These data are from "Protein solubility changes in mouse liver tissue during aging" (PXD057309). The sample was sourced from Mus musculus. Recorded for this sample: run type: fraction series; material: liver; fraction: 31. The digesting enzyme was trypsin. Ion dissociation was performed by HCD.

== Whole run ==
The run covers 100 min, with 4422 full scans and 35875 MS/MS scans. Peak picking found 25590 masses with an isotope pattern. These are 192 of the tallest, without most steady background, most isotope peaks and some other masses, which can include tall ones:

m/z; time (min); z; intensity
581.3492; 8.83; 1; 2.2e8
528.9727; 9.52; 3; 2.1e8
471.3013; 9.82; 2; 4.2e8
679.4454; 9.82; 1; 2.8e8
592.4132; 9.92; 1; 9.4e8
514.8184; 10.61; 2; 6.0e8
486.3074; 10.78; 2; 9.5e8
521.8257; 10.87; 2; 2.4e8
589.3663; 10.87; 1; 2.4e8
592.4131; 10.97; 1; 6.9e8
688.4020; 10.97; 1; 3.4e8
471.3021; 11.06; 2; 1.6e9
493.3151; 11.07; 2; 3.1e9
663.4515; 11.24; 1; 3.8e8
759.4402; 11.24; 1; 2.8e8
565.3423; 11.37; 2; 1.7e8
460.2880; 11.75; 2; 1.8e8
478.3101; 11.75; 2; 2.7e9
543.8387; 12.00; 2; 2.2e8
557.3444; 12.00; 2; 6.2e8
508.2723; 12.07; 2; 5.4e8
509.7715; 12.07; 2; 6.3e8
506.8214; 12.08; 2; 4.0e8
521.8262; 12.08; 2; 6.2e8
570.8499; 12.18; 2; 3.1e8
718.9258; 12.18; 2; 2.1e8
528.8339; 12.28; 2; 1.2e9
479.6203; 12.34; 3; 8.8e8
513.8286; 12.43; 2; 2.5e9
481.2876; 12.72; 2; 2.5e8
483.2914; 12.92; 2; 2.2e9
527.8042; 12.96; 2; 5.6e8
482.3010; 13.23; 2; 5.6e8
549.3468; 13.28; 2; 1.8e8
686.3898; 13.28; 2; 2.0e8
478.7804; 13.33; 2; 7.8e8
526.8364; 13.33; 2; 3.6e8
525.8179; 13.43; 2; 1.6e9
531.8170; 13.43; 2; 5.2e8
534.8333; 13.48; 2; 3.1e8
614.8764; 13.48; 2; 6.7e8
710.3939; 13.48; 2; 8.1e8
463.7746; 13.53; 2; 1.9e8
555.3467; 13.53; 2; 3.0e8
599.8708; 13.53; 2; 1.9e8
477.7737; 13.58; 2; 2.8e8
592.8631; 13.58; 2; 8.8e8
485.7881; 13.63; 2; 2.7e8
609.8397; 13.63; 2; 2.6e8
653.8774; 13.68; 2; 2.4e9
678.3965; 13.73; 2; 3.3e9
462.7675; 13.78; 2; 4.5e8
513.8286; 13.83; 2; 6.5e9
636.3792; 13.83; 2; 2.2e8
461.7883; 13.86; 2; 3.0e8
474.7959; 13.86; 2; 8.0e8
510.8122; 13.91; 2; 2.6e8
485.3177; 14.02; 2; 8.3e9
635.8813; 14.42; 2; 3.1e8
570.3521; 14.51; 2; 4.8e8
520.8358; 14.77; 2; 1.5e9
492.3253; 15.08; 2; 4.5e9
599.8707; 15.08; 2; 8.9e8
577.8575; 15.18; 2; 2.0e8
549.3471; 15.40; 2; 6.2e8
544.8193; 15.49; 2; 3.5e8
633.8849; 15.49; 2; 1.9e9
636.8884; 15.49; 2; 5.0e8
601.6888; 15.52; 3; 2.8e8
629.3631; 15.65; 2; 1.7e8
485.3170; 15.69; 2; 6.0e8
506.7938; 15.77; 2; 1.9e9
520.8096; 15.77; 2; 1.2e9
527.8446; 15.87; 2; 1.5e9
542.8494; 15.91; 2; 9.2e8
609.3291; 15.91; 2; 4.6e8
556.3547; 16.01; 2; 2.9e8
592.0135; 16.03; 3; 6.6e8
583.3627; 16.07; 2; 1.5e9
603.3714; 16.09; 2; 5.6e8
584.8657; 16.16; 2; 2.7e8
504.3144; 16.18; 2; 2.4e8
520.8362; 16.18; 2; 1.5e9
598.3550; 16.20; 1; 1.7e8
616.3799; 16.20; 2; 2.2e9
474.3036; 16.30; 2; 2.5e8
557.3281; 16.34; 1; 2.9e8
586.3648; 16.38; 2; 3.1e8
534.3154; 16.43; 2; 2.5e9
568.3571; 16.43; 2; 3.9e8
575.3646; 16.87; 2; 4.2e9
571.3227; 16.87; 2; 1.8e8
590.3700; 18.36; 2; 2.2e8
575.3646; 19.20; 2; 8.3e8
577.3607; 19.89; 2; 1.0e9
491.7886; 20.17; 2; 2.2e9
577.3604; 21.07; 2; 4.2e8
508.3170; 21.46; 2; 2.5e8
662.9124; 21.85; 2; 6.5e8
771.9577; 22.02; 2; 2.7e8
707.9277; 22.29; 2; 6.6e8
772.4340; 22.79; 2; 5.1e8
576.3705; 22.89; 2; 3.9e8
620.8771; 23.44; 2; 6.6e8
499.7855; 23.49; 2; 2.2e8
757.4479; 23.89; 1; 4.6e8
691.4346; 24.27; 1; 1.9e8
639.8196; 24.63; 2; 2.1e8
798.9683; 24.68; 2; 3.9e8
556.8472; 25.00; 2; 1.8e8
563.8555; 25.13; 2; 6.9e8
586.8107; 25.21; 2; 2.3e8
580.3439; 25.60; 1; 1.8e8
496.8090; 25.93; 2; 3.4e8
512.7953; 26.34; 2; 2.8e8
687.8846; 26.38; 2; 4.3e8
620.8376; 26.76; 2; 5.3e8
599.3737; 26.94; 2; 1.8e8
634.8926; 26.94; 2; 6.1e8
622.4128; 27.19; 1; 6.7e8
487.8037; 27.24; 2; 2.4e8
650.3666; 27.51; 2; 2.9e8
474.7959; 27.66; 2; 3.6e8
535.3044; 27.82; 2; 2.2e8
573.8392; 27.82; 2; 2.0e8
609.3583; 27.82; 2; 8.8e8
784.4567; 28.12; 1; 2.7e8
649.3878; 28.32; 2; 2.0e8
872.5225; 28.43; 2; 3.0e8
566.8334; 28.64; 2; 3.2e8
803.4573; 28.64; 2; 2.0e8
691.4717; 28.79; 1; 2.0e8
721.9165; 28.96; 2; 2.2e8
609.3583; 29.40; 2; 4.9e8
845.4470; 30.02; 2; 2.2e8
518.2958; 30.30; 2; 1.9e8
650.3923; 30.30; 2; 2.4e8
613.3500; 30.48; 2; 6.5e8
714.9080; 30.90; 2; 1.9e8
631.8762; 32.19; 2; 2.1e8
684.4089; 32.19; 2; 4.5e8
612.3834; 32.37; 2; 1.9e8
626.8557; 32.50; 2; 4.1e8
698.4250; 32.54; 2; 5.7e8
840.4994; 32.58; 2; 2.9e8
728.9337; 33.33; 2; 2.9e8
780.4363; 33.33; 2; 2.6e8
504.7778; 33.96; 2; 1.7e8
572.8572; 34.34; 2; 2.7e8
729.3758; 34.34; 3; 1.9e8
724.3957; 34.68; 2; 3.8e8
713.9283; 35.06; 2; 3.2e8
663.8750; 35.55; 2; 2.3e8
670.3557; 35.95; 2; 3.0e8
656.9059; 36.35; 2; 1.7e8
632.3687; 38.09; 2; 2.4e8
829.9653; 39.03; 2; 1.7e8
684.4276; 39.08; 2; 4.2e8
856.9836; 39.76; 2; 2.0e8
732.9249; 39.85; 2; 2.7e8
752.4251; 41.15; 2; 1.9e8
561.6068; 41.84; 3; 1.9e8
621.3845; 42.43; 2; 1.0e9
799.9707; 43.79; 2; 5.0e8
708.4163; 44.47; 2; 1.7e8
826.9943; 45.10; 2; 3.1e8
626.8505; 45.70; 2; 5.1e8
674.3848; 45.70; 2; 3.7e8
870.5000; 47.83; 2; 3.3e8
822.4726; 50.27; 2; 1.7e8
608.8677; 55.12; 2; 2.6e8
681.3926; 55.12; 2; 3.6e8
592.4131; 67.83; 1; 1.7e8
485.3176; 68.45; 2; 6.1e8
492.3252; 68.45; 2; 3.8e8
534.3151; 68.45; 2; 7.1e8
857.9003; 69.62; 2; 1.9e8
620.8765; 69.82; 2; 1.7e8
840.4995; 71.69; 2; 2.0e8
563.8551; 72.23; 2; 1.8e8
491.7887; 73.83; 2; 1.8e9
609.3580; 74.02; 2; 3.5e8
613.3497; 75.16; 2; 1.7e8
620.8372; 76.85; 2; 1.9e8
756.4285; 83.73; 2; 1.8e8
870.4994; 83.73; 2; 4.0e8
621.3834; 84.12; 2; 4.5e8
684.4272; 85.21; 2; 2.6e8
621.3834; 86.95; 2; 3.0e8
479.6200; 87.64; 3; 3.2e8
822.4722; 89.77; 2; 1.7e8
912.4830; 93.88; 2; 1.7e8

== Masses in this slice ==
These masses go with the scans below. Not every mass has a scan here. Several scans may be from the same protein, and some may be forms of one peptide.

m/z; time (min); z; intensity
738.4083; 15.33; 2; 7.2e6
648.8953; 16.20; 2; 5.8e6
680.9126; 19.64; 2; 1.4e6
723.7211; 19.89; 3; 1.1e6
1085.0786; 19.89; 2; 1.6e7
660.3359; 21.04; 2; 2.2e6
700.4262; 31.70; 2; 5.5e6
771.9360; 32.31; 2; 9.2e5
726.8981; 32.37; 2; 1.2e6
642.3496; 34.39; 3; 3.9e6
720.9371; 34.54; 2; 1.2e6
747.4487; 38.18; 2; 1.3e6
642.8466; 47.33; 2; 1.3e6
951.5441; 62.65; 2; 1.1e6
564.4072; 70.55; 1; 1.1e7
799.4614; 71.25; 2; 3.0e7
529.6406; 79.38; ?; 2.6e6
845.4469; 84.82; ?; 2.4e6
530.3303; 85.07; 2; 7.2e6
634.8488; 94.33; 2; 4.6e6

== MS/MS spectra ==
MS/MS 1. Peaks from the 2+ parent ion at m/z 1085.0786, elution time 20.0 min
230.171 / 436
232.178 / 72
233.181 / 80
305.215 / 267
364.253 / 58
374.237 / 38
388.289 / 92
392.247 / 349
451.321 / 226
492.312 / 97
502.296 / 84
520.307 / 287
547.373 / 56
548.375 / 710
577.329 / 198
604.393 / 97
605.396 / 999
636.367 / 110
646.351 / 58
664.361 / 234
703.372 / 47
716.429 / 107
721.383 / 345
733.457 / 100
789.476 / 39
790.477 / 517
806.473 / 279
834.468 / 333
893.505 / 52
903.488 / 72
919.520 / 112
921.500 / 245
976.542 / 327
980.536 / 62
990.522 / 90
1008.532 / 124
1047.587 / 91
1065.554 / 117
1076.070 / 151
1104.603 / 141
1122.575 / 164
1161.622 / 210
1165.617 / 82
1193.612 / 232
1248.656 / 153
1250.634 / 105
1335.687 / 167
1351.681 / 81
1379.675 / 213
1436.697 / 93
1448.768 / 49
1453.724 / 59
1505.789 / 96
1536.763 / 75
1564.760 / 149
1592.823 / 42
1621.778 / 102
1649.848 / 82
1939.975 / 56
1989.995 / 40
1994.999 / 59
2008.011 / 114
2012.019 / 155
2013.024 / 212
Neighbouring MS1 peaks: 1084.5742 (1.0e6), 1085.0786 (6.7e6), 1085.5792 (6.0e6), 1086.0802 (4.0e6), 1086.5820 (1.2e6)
Best match: (tmtpro)-SQGSGLSSGGAGEGQGPK(tmtpro) (very strong, 99%)
Protein: Bifunctional glutamate/proline--tRNA ligase (Eprs1, Q8CGC7)
Ions assigned: whole tag 305.215, a1+ 364.253, b1+ 392.247, y1+ 451.321, a2+ 492.312, b2-H2O+ 502.296, b2+ 520.307, y2+ 548.375, b3+ 577.329, y3+ 605.396, a4+ 636.367, b4-H2O+ 646.351, b4+ 664.361, b5-H2O+ 703.372, y4-NH3+ 716.429, b5+ 721.383, y4+ 733.457, y5+ 790.477, a6+ 806.473, b6+ 834.468, a7+ 893.505, b7-H2O+ 903.488, y6+ 919.520, b7+ 921.500, y7+ 976.542, a8+ 980.536, b8-H2O+ 990.522, b8+ 1008.532, y8+ 1047.587, b9+ 1065.554, precursor-H2O++ 1076.070, y9+ 1104.603, b10+ 1122.575, y10+ 1161.622, a11+ 1165.617, b11+ 1193.612, y11+ 1248.656, b12+ 1250.634, y12+ 1335.687, a13+ 1351.681, b13+ 1379.675, b14+ 1436.697, y13+ 1448.768, y14+ 1505.789, a15+ 1536.763, b15+ 1564.760, y15+ 1592.823, b16+ 1621.778, y16+ 1649.848

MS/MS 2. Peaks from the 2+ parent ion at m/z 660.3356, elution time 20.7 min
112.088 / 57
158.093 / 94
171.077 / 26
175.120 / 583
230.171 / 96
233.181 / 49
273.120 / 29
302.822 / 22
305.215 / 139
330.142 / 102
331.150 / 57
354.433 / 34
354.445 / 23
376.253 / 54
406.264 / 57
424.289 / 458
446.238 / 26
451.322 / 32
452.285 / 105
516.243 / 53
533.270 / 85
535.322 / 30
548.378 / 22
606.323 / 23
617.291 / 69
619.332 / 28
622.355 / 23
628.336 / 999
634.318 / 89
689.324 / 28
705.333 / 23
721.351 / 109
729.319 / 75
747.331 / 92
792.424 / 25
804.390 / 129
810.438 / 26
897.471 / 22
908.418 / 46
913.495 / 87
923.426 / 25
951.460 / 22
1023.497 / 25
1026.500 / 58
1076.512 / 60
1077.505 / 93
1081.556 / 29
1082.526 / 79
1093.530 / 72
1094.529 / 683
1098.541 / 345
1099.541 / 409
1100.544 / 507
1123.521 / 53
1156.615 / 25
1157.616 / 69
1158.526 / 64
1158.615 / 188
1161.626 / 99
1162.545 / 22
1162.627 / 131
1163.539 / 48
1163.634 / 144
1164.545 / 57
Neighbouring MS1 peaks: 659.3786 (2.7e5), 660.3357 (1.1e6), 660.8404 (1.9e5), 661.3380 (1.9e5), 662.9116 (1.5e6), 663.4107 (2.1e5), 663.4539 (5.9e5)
Best match: (tmtpro)-FM(ox)STSVGDR (very strong, 99%)
Protein: Immunoglobulin kappa chain variable 6-17 (Igkv6-17, P01633)
Ions assigned: R-NH3 immonium 112.088, y1-NH3+ 158.093, y1+ 175.120, y2-NH3+ 273.120, whole tag 305.215, y3-NH3+ 330.142, a1+ 424.289, y4+ 446.238, b1+ 452.285, y5-NH3+ 516.243, y5+ 533.270, b2-CH4SO+ 535.322, y6-NH3+ 617.291, b3-CH4SO+ 622.355, precursor-CH4SO++ 628.336, y6+ 634.318, y7+ 721.351, y8-CH4SO+ 804.390, b5-CH4SO+ 810.438, b8-CH4SO+ 1081.556

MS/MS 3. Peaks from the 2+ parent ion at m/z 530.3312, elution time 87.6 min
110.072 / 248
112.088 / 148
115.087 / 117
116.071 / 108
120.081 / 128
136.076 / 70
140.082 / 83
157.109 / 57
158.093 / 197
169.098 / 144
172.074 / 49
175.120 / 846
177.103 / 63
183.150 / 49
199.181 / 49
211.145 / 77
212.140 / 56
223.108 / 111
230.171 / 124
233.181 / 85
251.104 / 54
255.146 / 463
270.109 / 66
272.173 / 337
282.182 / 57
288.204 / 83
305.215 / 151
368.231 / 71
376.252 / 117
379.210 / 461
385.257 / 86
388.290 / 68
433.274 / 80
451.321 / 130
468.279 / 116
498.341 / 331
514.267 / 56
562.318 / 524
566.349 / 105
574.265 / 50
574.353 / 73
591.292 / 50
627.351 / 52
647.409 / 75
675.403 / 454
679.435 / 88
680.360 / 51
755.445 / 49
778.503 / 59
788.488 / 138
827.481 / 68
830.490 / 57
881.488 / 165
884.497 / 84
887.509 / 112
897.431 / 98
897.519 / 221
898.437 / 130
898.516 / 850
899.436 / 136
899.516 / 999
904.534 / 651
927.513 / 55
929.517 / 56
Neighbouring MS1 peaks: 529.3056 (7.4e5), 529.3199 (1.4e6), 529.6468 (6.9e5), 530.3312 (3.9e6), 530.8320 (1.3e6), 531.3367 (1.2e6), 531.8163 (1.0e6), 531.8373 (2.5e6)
Best match: (tmtpro)-GAEILPR (very strong, 99%)
Protein: Unconventional myosin-VI (Myo6, V9GX76)
Ions assigned: R-NH3 immonium 112.088, y1-H2O+ 157.109, y1-NH3+ 158.093, y1+ 175.120, y2-NH3+ 255.146, y2+ 272.173, whole tag 305.215, y3-NH3+ 368.231, y3+ 385.257, b2+ 433.274, y4+ 498.341, b3+ 562.318, a4+ 647.409, b4+ 675.403, b5+ 788.488

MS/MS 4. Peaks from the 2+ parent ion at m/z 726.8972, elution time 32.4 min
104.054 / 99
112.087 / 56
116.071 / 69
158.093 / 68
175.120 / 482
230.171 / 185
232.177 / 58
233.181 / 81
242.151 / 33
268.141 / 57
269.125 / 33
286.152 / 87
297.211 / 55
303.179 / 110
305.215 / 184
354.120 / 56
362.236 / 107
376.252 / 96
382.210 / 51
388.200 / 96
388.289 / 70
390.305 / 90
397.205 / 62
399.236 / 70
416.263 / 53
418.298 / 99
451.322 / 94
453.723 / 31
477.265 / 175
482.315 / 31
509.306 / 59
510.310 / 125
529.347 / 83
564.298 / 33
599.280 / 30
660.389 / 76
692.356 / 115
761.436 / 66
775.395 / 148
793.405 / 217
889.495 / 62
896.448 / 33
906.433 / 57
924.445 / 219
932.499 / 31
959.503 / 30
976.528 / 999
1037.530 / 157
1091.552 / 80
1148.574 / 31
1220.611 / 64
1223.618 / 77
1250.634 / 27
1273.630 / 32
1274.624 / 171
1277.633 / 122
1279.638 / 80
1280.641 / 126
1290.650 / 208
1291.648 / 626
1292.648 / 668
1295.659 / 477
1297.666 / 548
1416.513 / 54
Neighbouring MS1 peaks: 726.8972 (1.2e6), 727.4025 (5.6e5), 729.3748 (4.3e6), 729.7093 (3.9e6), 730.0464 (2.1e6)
Best match: (tmtpro)-GDSQTMLLQR (very strong, 99%)
Protein: Serine/threonine-protein kinase LMTK2 (Lmtk2, Q3TYD6)
Ions assigned: M immonium 104.054, R-NH3 immonium 112.087, y1-NH3+ 158.093, y1+ 175.120, int(LQ) 242.151, y2-NH3+ 286.152, y2+ 303.179, whole tag 305.215, b1+ 362.236, y3-NH3+ 399.236, y3+ 416.263, b2+ 477.265, y4+ 529.347, b3+ 564.298, y5+ 660.389, b4+ 692.356, y6+ 761.436, b5-H2O+ 775.395, b5+ 793.405, y7+ 889.495, a6+ 896.448, b6-H2O+ 906.433, b6+ 924.445, y8-NH3+ 959.503, y8+ 976.528, b7+ 1037.530, y9+ 1091.552

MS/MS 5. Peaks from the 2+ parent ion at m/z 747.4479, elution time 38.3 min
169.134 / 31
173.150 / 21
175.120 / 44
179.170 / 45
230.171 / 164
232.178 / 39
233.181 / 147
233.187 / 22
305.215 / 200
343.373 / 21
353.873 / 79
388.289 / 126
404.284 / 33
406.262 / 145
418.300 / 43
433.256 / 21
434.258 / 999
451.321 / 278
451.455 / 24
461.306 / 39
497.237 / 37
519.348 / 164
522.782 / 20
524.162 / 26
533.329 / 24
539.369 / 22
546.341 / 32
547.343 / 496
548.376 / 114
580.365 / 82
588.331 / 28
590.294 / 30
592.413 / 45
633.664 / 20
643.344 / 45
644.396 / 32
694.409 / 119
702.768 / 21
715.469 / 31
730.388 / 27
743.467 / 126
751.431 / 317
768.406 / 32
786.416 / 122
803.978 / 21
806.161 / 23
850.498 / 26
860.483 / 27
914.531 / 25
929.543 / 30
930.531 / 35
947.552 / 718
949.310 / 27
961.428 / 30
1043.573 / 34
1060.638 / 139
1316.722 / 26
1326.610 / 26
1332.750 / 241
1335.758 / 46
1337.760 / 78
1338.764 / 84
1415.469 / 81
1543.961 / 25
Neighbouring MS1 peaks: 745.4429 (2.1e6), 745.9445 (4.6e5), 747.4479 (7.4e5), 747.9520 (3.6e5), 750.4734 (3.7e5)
Best match: (tmtpro)-EIPVGNEK(tmtpro) (very strong, 99%)
Protein: Cathepsin K (Ctsk, P55097)
Ions assigned: whole tag 305.215, a1+ 406.262, b1+ 434.258, y1+ 451.321, int(PVGNE) 497.237, a2+ 519.348, b2+ 547.343, y2+ 580.365, b3+ 644.396, y3+ 694.409, a4+ 715.469, b4+ 743.467, y4+ 751.431, y5+ 850.498, b6+ 914.531, y6-H2O+ 929.543, y6-NH3+ 930.531, y6+ 947.552, b7+ 1043.573, y7+ 1060.638

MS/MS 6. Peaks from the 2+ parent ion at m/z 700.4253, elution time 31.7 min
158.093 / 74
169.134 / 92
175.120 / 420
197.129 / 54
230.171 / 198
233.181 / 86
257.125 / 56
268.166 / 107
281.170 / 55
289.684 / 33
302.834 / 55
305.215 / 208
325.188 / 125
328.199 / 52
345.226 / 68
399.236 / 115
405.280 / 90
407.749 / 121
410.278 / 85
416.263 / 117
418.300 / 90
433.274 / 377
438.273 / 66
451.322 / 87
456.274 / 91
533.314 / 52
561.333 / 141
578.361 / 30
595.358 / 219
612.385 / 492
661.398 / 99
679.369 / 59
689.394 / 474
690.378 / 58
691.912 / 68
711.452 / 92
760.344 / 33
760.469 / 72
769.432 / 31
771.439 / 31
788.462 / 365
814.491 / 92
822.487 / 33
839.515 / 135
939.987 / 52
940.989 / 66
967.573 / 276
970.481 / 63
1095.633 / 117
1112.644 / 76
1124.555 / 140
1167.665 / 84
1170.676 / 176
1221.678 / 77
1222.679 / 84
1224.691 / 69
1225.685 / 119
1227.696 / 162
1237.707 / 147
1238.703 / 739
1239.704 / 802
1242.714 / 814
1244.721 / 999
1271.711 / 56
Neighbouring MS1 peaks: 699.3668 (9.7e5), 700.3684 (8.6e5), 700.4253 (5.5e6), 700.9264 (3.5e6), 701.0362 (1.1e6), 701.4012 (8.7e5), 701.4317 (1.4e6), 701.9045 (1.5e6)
Best match: (tmtpro)-QQQVPVAGIR (very strong, 99%)
Protein: Mediator of RNA polymerase II transcription subunit 20 (Med20, Q9R0X0)
Ions assigned: y1-NH3+ 158.093, y1+ 175.120, int(PVA) 268.166, whole tag 305.215, int(QVP) 325.188, y3-NH3+ 328.199, y3+ 345.226, y4-NH3+ 399.236, a1+ 405.280, y4+ 416.263, b1+ 433.274, int(PVAGI) 438.273, b2+ 561.333, y6-NH3+ 595.358, y6+ 612.385, a3+ 661.398, b3+ 689.394, precursor-NH3++ 691.912, y7+ 711.452, a4+ 760.469, b4-NH3+ 771.439, b4+ 788.462, y8-NH3+ 822.487, y8+ 839.515, y9+ 967.573, b8+ 1112.644

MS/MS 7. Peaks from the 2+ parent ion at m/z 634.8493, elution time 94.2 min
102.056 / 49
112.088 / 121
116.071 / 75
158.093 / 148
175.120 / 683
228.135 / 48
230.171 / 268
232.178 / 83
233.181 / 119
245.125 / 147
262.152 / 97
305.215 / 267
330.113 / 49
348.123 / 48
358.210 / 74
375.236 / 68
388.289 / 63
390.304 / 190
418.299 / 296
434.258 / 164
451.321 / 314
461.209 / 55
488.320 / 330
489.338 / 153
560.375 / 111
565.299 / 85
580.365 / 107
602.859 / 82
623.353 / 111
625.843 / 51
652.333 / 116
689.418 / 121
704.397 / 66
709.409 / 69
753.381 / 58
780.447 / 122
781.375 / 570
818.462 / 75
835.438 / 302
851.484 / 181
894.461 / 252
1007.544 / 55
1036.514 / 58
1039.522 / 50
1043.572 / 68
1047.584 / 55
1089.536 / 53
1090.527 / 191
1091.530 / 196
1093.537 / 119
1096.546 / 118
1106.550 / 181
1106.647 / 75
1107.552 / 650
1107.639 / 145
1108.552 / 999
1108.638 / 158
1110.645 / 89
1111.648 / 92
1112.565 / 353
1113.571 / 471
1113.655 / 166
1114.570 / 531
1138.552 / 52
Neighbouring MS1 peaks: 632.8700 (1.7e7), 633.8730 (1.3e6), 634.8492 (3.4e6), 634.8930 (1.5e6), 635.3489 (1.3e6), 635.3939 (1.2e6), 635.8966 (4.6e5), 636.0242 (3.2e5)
Best match: (tmtpro)-EMSEILSR (very strong, 99%)
Protein: Unconventional myosin-VI (Myo6, V9GX76)
Ions assigned: E immonium 102.056, R-NH3 immonium 112.088, y1-NH3+ 158.093, y1+ 175.120, y2-NH3+ 245.125, y2+ 262.152, whole tag 305.215, int(MSE-H2O) 330.113, int(MSE) 348.123, y3-NH3+ 358.210, y3+ 375.236, b1+ 434.258, int(MSEI) 461.209, y4+ 488.320, b2+ 565.299, precursor-H2O++ 625.843, b3+ 652.333, y6+ 704.397, a4+ 753.381, b4+ 781.375, y7+ 835.438, b5+ 894.461, b6+ 1007.544

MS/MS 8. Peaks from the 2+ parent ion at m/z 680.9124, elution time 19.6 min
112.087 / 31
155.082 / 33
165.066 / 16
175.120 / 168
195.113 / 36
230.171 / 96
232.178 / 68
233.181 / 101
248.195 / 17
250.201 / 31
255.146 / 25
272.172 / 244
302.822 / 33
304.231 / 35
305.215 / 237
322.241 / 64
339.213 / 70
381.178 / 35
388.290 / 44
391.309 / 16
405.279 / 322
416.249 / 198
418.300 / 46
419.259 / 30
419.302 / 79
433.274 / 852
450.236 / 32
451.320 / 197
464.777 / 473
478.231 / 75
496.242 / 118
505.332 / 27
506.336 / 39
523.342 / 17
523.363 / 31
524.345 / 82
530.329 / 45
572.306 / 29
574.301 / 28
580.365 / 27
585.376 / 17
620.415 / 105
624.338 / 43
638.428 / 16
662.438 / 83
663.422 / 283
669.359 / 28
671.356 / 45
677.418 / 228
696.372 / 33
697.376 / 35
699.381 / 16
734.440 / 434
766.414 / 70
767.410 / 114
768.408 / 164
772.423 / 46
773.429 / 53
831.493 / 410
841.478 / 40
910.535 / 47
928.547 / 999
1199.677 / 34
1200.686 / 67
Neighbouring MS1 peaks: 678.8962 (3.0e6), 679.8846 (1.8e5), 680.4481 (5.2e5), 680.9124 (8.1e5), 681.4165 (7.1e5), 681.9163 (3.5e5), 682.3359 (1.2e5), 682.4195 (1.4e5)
Best match: (tmtpro)-QPPGPEK(tmtpro) (very strong, 99%)
Protein: Rho GTPase-activating protein 32 (Arhgap32, Q811P8)
Ions assigned: int(PG) 155.082, int(PP) 195.113, whole tag 305.215, int(PGPE) 381.178, a1+ 405.279, y5++ 416.249, b1+ 433.274, y1+ 451.320, y6++ 464.777, int(PPGPE) 478.231, b2+ 530.329, y2+ 580.365, y3+ 677.418, y4+ 734.440, y5+ 831.493, y6-H2O+ 910.535, y6+ 928.547

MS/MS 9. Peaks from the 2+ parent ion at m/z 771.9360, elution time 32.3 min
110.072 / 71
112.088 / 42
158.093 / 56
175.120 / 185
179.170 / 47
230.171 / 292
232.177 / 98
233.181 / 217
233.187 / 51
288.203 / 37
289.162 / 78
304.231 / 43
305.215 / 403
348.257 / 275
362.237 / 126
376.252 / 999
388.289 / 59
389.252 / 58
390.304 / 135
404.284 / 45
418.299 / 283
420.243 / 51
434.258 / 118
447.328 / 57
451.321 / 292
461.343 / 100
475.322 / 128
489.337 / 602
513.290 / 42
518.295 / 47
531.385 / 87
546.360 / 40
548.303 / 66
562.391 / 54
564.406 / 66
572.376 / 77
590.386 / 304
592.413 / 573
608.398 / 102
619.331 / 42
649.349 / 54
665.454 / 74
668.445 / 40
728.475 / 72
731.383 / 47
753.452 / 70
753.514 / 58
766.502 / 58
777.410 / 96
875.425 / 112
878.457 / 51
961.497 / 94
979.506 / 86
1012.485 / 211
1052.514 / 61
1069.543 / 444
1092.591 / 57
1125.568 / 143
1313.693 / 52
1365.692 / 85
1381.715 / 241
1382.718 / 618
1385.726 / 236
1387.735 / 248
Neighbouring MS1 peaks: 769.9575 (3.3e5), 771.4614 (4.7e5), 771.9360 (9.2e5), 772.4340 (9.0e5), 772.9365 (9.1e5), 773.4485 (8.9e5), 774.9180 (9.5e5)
Best match: (tmtpro)-LIHGGNEETLR (very strong, 99%)
Protein: Carnitine O-palmitoyltransferase 2, mitochondrial (Cpt2, P52825)
Ions assigned: H immonium 110.072, R-NH3 immonium 112.088, y1-NH3+ 158.093, y1+ 175.120, y2+ 288.203, whole tag 305.215, y3+ 389.252, a1+ 390.304, b1+ 418.299, b7++ 513.290, y4+ 518.295, b2+ 531.385, b9-H2O++ 619.331, b3+ 668.445, y8+ 875.425, y9+ 1012.485, y10+ 1125.568

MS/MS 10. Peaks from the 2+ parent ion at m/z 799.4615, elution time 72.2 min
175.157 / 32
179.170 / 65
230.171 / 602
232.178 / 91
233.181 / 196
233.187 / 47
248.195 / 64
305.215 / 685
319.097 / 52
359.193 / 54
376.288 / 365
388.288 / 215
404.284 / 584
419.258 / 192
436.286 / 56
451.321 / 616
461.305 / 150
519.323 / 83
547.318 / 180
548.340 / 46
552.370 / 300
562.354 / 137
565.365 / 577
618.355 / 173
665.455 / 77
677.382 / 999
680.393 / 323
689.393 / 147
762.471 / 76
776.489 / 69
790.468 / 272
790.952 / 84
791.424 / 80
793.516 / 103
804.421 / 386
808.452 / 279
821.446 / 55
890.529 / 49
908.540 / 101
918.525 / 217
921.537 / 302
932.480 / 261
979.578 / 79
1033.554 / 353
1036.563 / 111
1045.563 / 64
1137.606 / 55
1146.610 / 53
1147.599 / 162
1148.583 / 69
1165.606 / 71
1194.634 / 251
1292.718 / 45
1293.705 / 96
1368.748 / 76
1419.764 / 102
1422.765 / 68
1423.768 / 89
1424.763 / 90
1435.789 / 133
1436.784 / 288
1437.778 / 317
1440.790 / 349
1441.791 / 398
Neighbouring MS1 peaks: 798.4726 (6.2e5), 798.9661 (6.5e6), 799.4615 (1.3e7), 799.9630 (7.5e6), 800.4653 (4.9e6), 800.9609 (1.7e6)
Best match: (tmtpro)-VGTDIQDNK(tmtpro) (very strong, 99%)
Protein: Farnesyl pyrophosphate synthase (Fdps, Q920E5)
Ions assigned: whole tag 305.215, a1+ 376.288, b1+ 404.284, y1+ 451.321, b2+ 461.305, y2-NH3+ 548.340, b3+ 562.354, y2+ 565.365, b4+ 677.382, y3+ 680.393, a5+ 762.471, b5+ 790.468, precursor-NH3++ 790.952, y4-NH3+ 791.424, y4+ 808.452, a6+ 890.529, b6+ 918.525, y5+ 921.537, b7+ 1033.554, y6+ 1036.563, y7+ 1137.606, b8+ 1147.599, y8+ 1194.634

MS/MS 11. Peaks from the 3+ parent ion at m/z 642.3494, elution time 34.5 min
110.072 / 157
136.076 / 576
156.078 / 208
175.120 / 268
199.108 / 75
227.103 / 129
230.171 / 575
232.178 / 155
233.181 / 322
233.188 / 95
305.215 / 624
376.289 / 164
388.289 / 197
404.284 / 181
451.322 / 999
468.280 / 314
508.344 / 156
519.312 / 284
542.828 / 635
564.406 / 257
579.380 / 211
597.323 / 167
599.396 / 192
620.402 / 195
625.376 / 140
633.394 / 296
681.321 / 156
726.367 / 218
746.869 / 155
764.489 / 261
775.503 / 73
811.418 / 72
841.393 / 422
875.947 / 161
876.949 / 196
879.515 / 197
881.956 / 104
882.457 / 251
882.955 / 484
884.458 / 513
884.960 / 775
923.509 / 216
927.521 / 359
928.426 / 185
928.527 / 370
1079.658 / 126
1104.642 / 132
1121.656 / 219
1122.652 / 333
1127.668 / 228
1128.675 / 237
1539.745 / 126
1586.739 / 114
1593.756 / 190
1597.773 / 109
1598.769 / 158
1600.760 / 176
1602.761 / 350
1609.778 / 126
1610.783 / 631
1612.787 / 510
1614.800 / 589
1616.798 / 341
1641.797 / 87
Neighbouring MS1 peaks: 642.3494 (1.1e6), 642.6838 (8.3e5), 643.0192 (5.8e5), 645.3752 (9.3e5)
Best match: (tmtpro)-YEEDSYNRLK(tmtpro) (very strong, 99%)
Protein: Farnesyl pyrophosphate synthase (Fdps, Q920E5)
Ions assigned: Y immonium 136.076, whole tag 305.215, y1+ 451.322, b1+ 468.280, y6++ 542.828, y2+ 564.406, b2+ 597.323, b8++ 681.321, b3+ 726.367, b4+ 841.393, b5+ 928.426

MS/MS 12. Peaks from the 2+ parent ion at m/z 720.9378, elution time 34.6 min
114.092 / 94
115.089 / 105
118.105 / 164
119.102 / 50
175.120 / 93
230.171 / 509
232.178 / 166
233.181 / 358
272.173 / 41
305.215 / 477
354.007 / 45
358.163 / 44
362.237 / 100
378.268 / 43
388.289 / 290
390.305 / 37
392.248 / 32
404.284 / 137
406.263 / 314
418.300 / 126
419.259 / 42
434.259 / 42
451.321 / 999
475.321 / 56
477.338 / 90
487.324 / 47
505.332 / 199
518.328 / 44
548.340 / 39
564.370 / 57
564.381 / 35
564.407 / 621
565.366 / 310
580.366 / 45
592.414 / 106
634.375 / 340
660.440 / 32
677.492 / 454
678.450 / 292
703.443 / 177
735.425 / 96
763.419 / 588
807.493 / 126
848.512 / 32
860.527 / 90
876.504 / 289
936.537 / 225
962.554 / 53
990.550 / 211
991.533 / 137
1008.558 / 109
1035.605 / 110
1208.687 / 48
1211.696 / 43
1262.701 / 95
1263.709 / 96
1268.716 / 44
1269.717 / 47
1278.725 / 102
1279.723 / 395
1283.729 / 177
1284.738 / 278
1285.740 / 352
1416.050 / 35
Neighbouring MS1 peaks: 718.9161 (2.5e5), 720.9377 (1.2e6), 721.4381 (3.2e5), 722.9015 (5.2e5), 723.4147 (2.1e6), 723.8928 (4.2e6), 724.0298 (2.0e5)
Best match: (tmtpro)-TVEELNK(tmtpro) (very strong, 99%)
Protein: CAP-Gly domain-containing linker protein 1 (Clip1, Q922J3)
Ions assigned: whole tag 305.215, int(VEE) 358.163, a1+ 378.268, b1+ 406.263, y1+ 451.321, a2+ 477.338, b2-H2O+ 487.324, b2+ 505.332, y2-NH3+ 548.340, y2+ 565.366, b3+ 634.375, y3-H2O+ 660.440, y3+ 678.450, a4+ 735.425, b4+ 763.419, y4+ 807.493, a5+ 848.512, b5+ 876.504, y5+ 936.537, a6+ 962.554, b6+ 990.550, y6+ 1035.605

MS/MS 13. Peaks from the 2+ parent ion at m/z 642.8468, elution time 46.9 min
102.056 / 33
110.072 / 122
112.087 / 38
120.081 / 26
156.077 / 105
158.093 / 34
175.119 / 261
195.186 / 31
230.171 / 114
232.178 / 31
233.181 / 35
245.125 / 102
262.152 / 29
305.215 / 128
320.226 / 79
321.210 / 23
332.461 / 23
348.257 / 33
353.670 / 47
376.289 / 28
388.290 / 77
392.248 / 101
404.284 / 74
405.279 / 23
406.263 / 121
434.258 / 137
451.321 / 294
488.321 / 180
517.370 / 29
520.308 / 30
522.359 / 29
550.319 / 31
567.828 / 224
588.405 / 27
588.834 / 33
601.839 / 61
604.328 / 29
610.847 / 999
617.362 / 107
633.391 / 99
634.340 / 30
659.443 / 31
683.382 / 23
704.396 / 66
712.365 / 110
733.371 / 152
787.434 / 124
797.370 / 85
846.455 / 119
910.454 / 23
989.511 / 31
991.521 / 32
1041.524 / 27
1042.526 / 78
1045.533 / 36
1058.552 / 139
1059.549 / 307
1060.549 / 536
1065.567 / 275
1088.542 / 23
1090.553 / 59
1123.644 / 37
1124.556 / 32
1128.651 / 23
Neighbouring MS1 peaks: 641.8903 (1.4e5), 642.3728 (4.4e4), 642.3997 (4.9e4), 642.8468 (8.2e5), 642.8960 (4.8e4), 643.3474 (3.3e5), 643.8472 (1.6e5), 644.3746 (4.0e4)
Against scan 7, the neutral mass is about 16.00 Da heavier. Shared peaks include that scan's b1+, y1+, y2+, y4+ and y6+. Shifted by that mass: scan 7's b4+ to 797.370, b5+ to 910.454.
Best match: (tmtpro)-EM(ox)SEILSR (very strong, 99%)
Protein: Unconventional myosin-VI (Myo6, V9GX76)
Ions assigned: E immonium 102.056, R-NH3 immonium 112.087, y1-NH3+ 158.093, y1+ 175.119, y2-NH3+ 245.125, y2+ 262.152, whole tag 305.215, a1+ 406.263, b1+ 434.258, y4+ 488.321, b3-CH4SO+ 604.328, precursor-CH4SO++ 610.847, y5+ 617.362, y6+ 704.396, b4-CH4SO+ 733.371, y7-CH4SO+ 787.434, b4+ 797.370, b5-CH4SO+ 846.455, b5+ 910.454

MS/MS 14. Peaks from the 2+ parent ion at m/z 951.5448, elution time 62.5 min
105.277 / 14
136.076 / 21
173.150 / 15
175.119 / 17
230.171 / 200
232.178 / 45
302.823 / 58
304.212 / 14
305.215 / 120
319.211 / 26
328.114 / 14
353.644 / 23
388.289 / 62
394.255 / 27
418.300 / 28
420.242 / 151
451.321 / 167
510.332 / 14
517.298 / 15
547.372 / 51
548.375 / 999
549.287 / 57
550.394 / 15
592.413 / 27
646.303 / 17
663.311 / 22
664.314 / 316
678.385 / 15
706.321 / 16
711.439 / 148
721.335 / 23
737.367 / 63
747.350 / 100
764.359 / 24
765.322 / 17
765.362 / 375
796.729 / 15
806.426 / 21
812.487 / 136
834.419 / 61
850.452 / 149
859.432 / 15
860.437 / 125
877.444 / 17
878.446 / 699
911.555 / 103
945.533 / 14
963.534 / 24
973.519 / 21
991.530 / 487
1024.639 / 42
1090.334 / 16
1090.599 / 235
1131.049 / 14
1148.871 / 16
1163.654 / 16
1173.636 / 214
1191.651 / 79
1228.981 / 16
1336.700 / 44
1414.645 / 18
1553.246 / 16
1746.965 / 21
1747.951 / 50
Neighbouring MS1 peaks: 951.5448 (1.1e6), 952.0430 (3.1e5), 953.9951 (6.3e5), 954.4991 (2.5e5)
Best match: (tmtpro)-DEDTIIVTYPK(tmtpro) (very strong, 99%)
Protein: Sulfotransferase 2A8 (Sult2a8, Q8BGL3)
Ions assigned: Y immonium 136.076, whole tag 305.215, b1+ 420.242, y1+ 451.321, y2+ 548.375, b2+ 549.287, b3-H2O+ 646.303, b3+ 664.314, y3+ 711.439, a4+ 737.367, b4-H2O+ 747.350, b4+ 765.362, y4+ 812.487, a5+ 850.452, b5-H2O+ 860.437, b5+ 878.446, y5+ 911.555, a6+ 963.534, b6-H2O+ 973.519, b6+ 991.530, y6+ 1024.639, b7+ 1090.599, a8+ 1163.654, b8-H2O+ 1173.636, b8+ 1191.651, b9-H2O+ 1336.700

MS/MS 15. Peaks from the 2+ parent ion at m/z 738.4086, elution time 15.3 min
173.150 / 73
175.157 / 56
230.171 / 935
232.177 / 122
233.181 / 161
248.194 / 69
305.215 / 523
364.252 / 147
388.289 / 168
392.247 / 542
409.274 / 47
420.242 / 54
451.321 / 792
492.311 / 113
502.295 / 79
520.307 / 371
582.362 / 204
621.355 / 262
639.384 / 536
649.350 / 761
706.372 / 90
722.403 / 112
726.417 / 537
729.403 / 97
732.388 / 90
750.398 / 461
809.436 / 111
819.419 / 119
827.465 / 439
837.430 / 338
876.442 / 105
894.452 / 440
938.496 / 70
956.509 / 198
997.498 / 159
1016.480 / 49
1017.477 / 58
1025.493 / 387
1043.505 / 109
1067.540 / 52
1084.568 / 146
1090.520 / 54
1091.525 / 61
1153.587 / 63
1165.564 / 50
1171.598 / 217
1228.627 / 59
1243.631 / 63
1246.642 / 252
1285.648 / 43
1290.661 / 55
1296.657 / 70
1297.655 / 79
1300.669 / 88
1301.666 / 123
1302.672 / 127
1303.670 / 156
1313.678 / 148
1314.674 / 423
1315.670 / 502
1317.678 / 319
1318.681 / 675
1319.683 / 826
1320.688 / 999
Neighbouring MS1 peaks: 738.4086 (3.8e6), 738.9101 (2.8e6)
Best match: (tmtpro)-SQETSGMK(tmtpro) (very strong, 99%)
Protein: Utrophin (Utrn, E9Q6R7)
Ions assigned: whole tag 305.215, a1+ 364.252, b1+ 392.247, y1+ 451.321, a2+ 492.311, b2-H2O+ 502.295, b2+ 520.307, y2+ 582.362, a3+ 621.355, y3+ 639.384, b3+ 649.350, a4+ 722.403, y4+ 726.417, precursor-H2O++ 729.403, b4-H2O+ 732.388, b4+ 750.398, a5+ 809.436, b5-H2O+ 819.419, y5+ 827.465, b5+ 837.430, b6-H2O+ 876.442, b6+ 894.452, y6-H2O+ 938.496, y6+ 956.509, a7+ 997.498, b7+ 1025.493, y7-NH3+ 1067.540, y7+ 1084.568

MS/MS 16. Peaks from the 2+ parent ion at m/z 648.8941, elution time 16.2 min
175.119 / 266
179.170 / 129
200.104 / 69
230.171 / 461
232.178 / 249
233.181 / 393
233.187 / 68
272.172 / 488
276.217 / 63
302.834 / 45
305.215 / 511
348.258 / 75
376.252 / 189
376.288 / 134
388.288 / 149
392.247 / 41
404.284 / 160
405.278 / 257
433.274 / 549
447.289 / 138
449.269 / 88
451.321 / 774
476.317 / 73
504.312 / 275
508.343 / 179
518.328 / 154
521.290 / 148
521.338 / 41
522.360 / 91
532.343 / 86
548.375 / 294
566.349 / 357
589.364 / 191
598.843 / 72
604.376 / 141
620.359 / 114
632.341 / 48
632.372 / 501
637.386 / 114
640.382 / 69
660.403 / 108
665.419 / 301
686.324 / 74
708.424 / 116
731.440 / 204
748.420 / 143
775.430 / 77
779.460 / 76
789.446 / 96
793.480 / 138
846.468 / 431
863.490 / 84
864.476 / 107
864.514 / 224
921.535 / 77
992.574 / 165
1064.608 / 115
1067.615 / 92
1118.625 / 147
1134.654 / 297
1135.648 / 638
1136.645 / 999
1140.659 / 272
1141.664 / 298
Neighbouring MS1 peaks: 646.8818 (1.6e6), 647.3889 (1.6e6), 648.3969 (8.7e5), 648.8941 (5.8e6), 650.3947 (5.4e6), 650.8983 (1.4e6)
Best match: (tmtpro)-AAAAAEGK(tmtpro) (very strong, 99%)
Protein: Adhesion G protein-coupled receptor A3 (Adgra3, Q7TT36)
Ions assigned: whole tag 305.215, a1+ 348.258, b1+ 376.252, b2+ 447.289, y1+ 451.321, y2+ 508.343, b3+ 518.328, b4+ 589.364, y3-NH3+ 620.359, y3+ 637.386, precursor-NH3++ 640.382, b5+ 660.403, y4+ 708.424, y5+ 779.460, b6+ 789.446, b7+ 846.468, y7+ 921.535

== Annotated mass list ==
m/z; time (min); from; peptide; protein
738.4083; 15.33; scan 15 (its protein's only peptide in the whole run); (tmtpro)-SQETSGMK(tmtpro); Utrn (rests on one peptide)
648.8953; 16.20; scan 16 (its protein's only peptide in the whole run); (tmtpro)-AAAAAEGK(tmtpro); Adgra3 (rests on one peptide)
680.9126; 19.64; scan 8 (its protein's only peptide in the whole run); (tmtpro)-QPPGPEK(tmtpro); Arhgap32 (rests on one peptide)
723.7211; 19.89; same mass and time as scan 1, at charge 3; (tmtpro)-SQGSGLSSGGAGEGQGPK(tmtpro); Eprs1
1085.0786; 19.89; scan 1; (tmtpro)-SQGSGLSSGGAGEGQGPK(tmtpro); Eprs1
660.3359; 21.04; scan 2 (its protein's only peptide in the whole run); (tmtpro)-FM(ox)STSVGDR; Igkv6-17 (rests on one peptide)
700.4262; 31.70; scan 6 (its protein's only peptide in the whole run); (tmtpro)-QQQVPVAGIR; Med20 (rests on one peptide)
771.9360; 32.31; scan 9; (tmtpro)-LIHGGNEETLR; Cpt2
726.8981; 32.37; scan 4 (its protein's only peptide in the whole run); (tmtpro)-GDSQTMLLQR; Lmtk2 (rests on one peptide)
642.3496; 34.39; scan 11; (tmtpro)-YEEDSYNRLK(tmtpro); Fdps
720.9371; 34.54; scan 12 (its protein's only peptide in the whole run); (tmtpro)-TVEELNK(tmtpro); Clip1 (rests on one peptide)
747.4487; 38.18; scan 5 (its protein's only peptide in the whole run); (tmtpro)-EIPVGNEK(tmtpro); Ctsk (rests on one peptide)
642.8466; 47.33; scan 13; (tmtpro)-EM(ox)SEILSR; Myo6
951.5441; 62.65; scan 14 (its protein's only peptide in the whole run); (tmtpro)-DEDTIIVTYPK(tmtpro); Sult2a8 (rests on one peptide)
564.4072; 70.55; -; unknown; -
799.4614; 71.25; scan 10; (tmtpro)-VGTDIQDNK(tmtpro); Fdps
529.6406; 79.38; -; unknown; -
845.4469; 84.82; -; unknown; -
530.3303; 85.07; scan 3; (tmtpro)-GAEILPR; Myo6
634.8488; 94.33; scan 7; (tmtpro)-EMSEILSR; Myo6

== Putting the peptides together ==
- Scans 3, 7 and 13: 2 peptides of Unconventional myosin-VI (Myo6, V9GX76). These scans cover residues 1061-1068 and 1250-1256 of its 1294 residues.
- Scans 10 and 11: 2 peptides of Farnesyl pyrophosphate synthase (Fdps, Q920E5). These scans cover residues 258-266 and 317-326 of its 353 residues.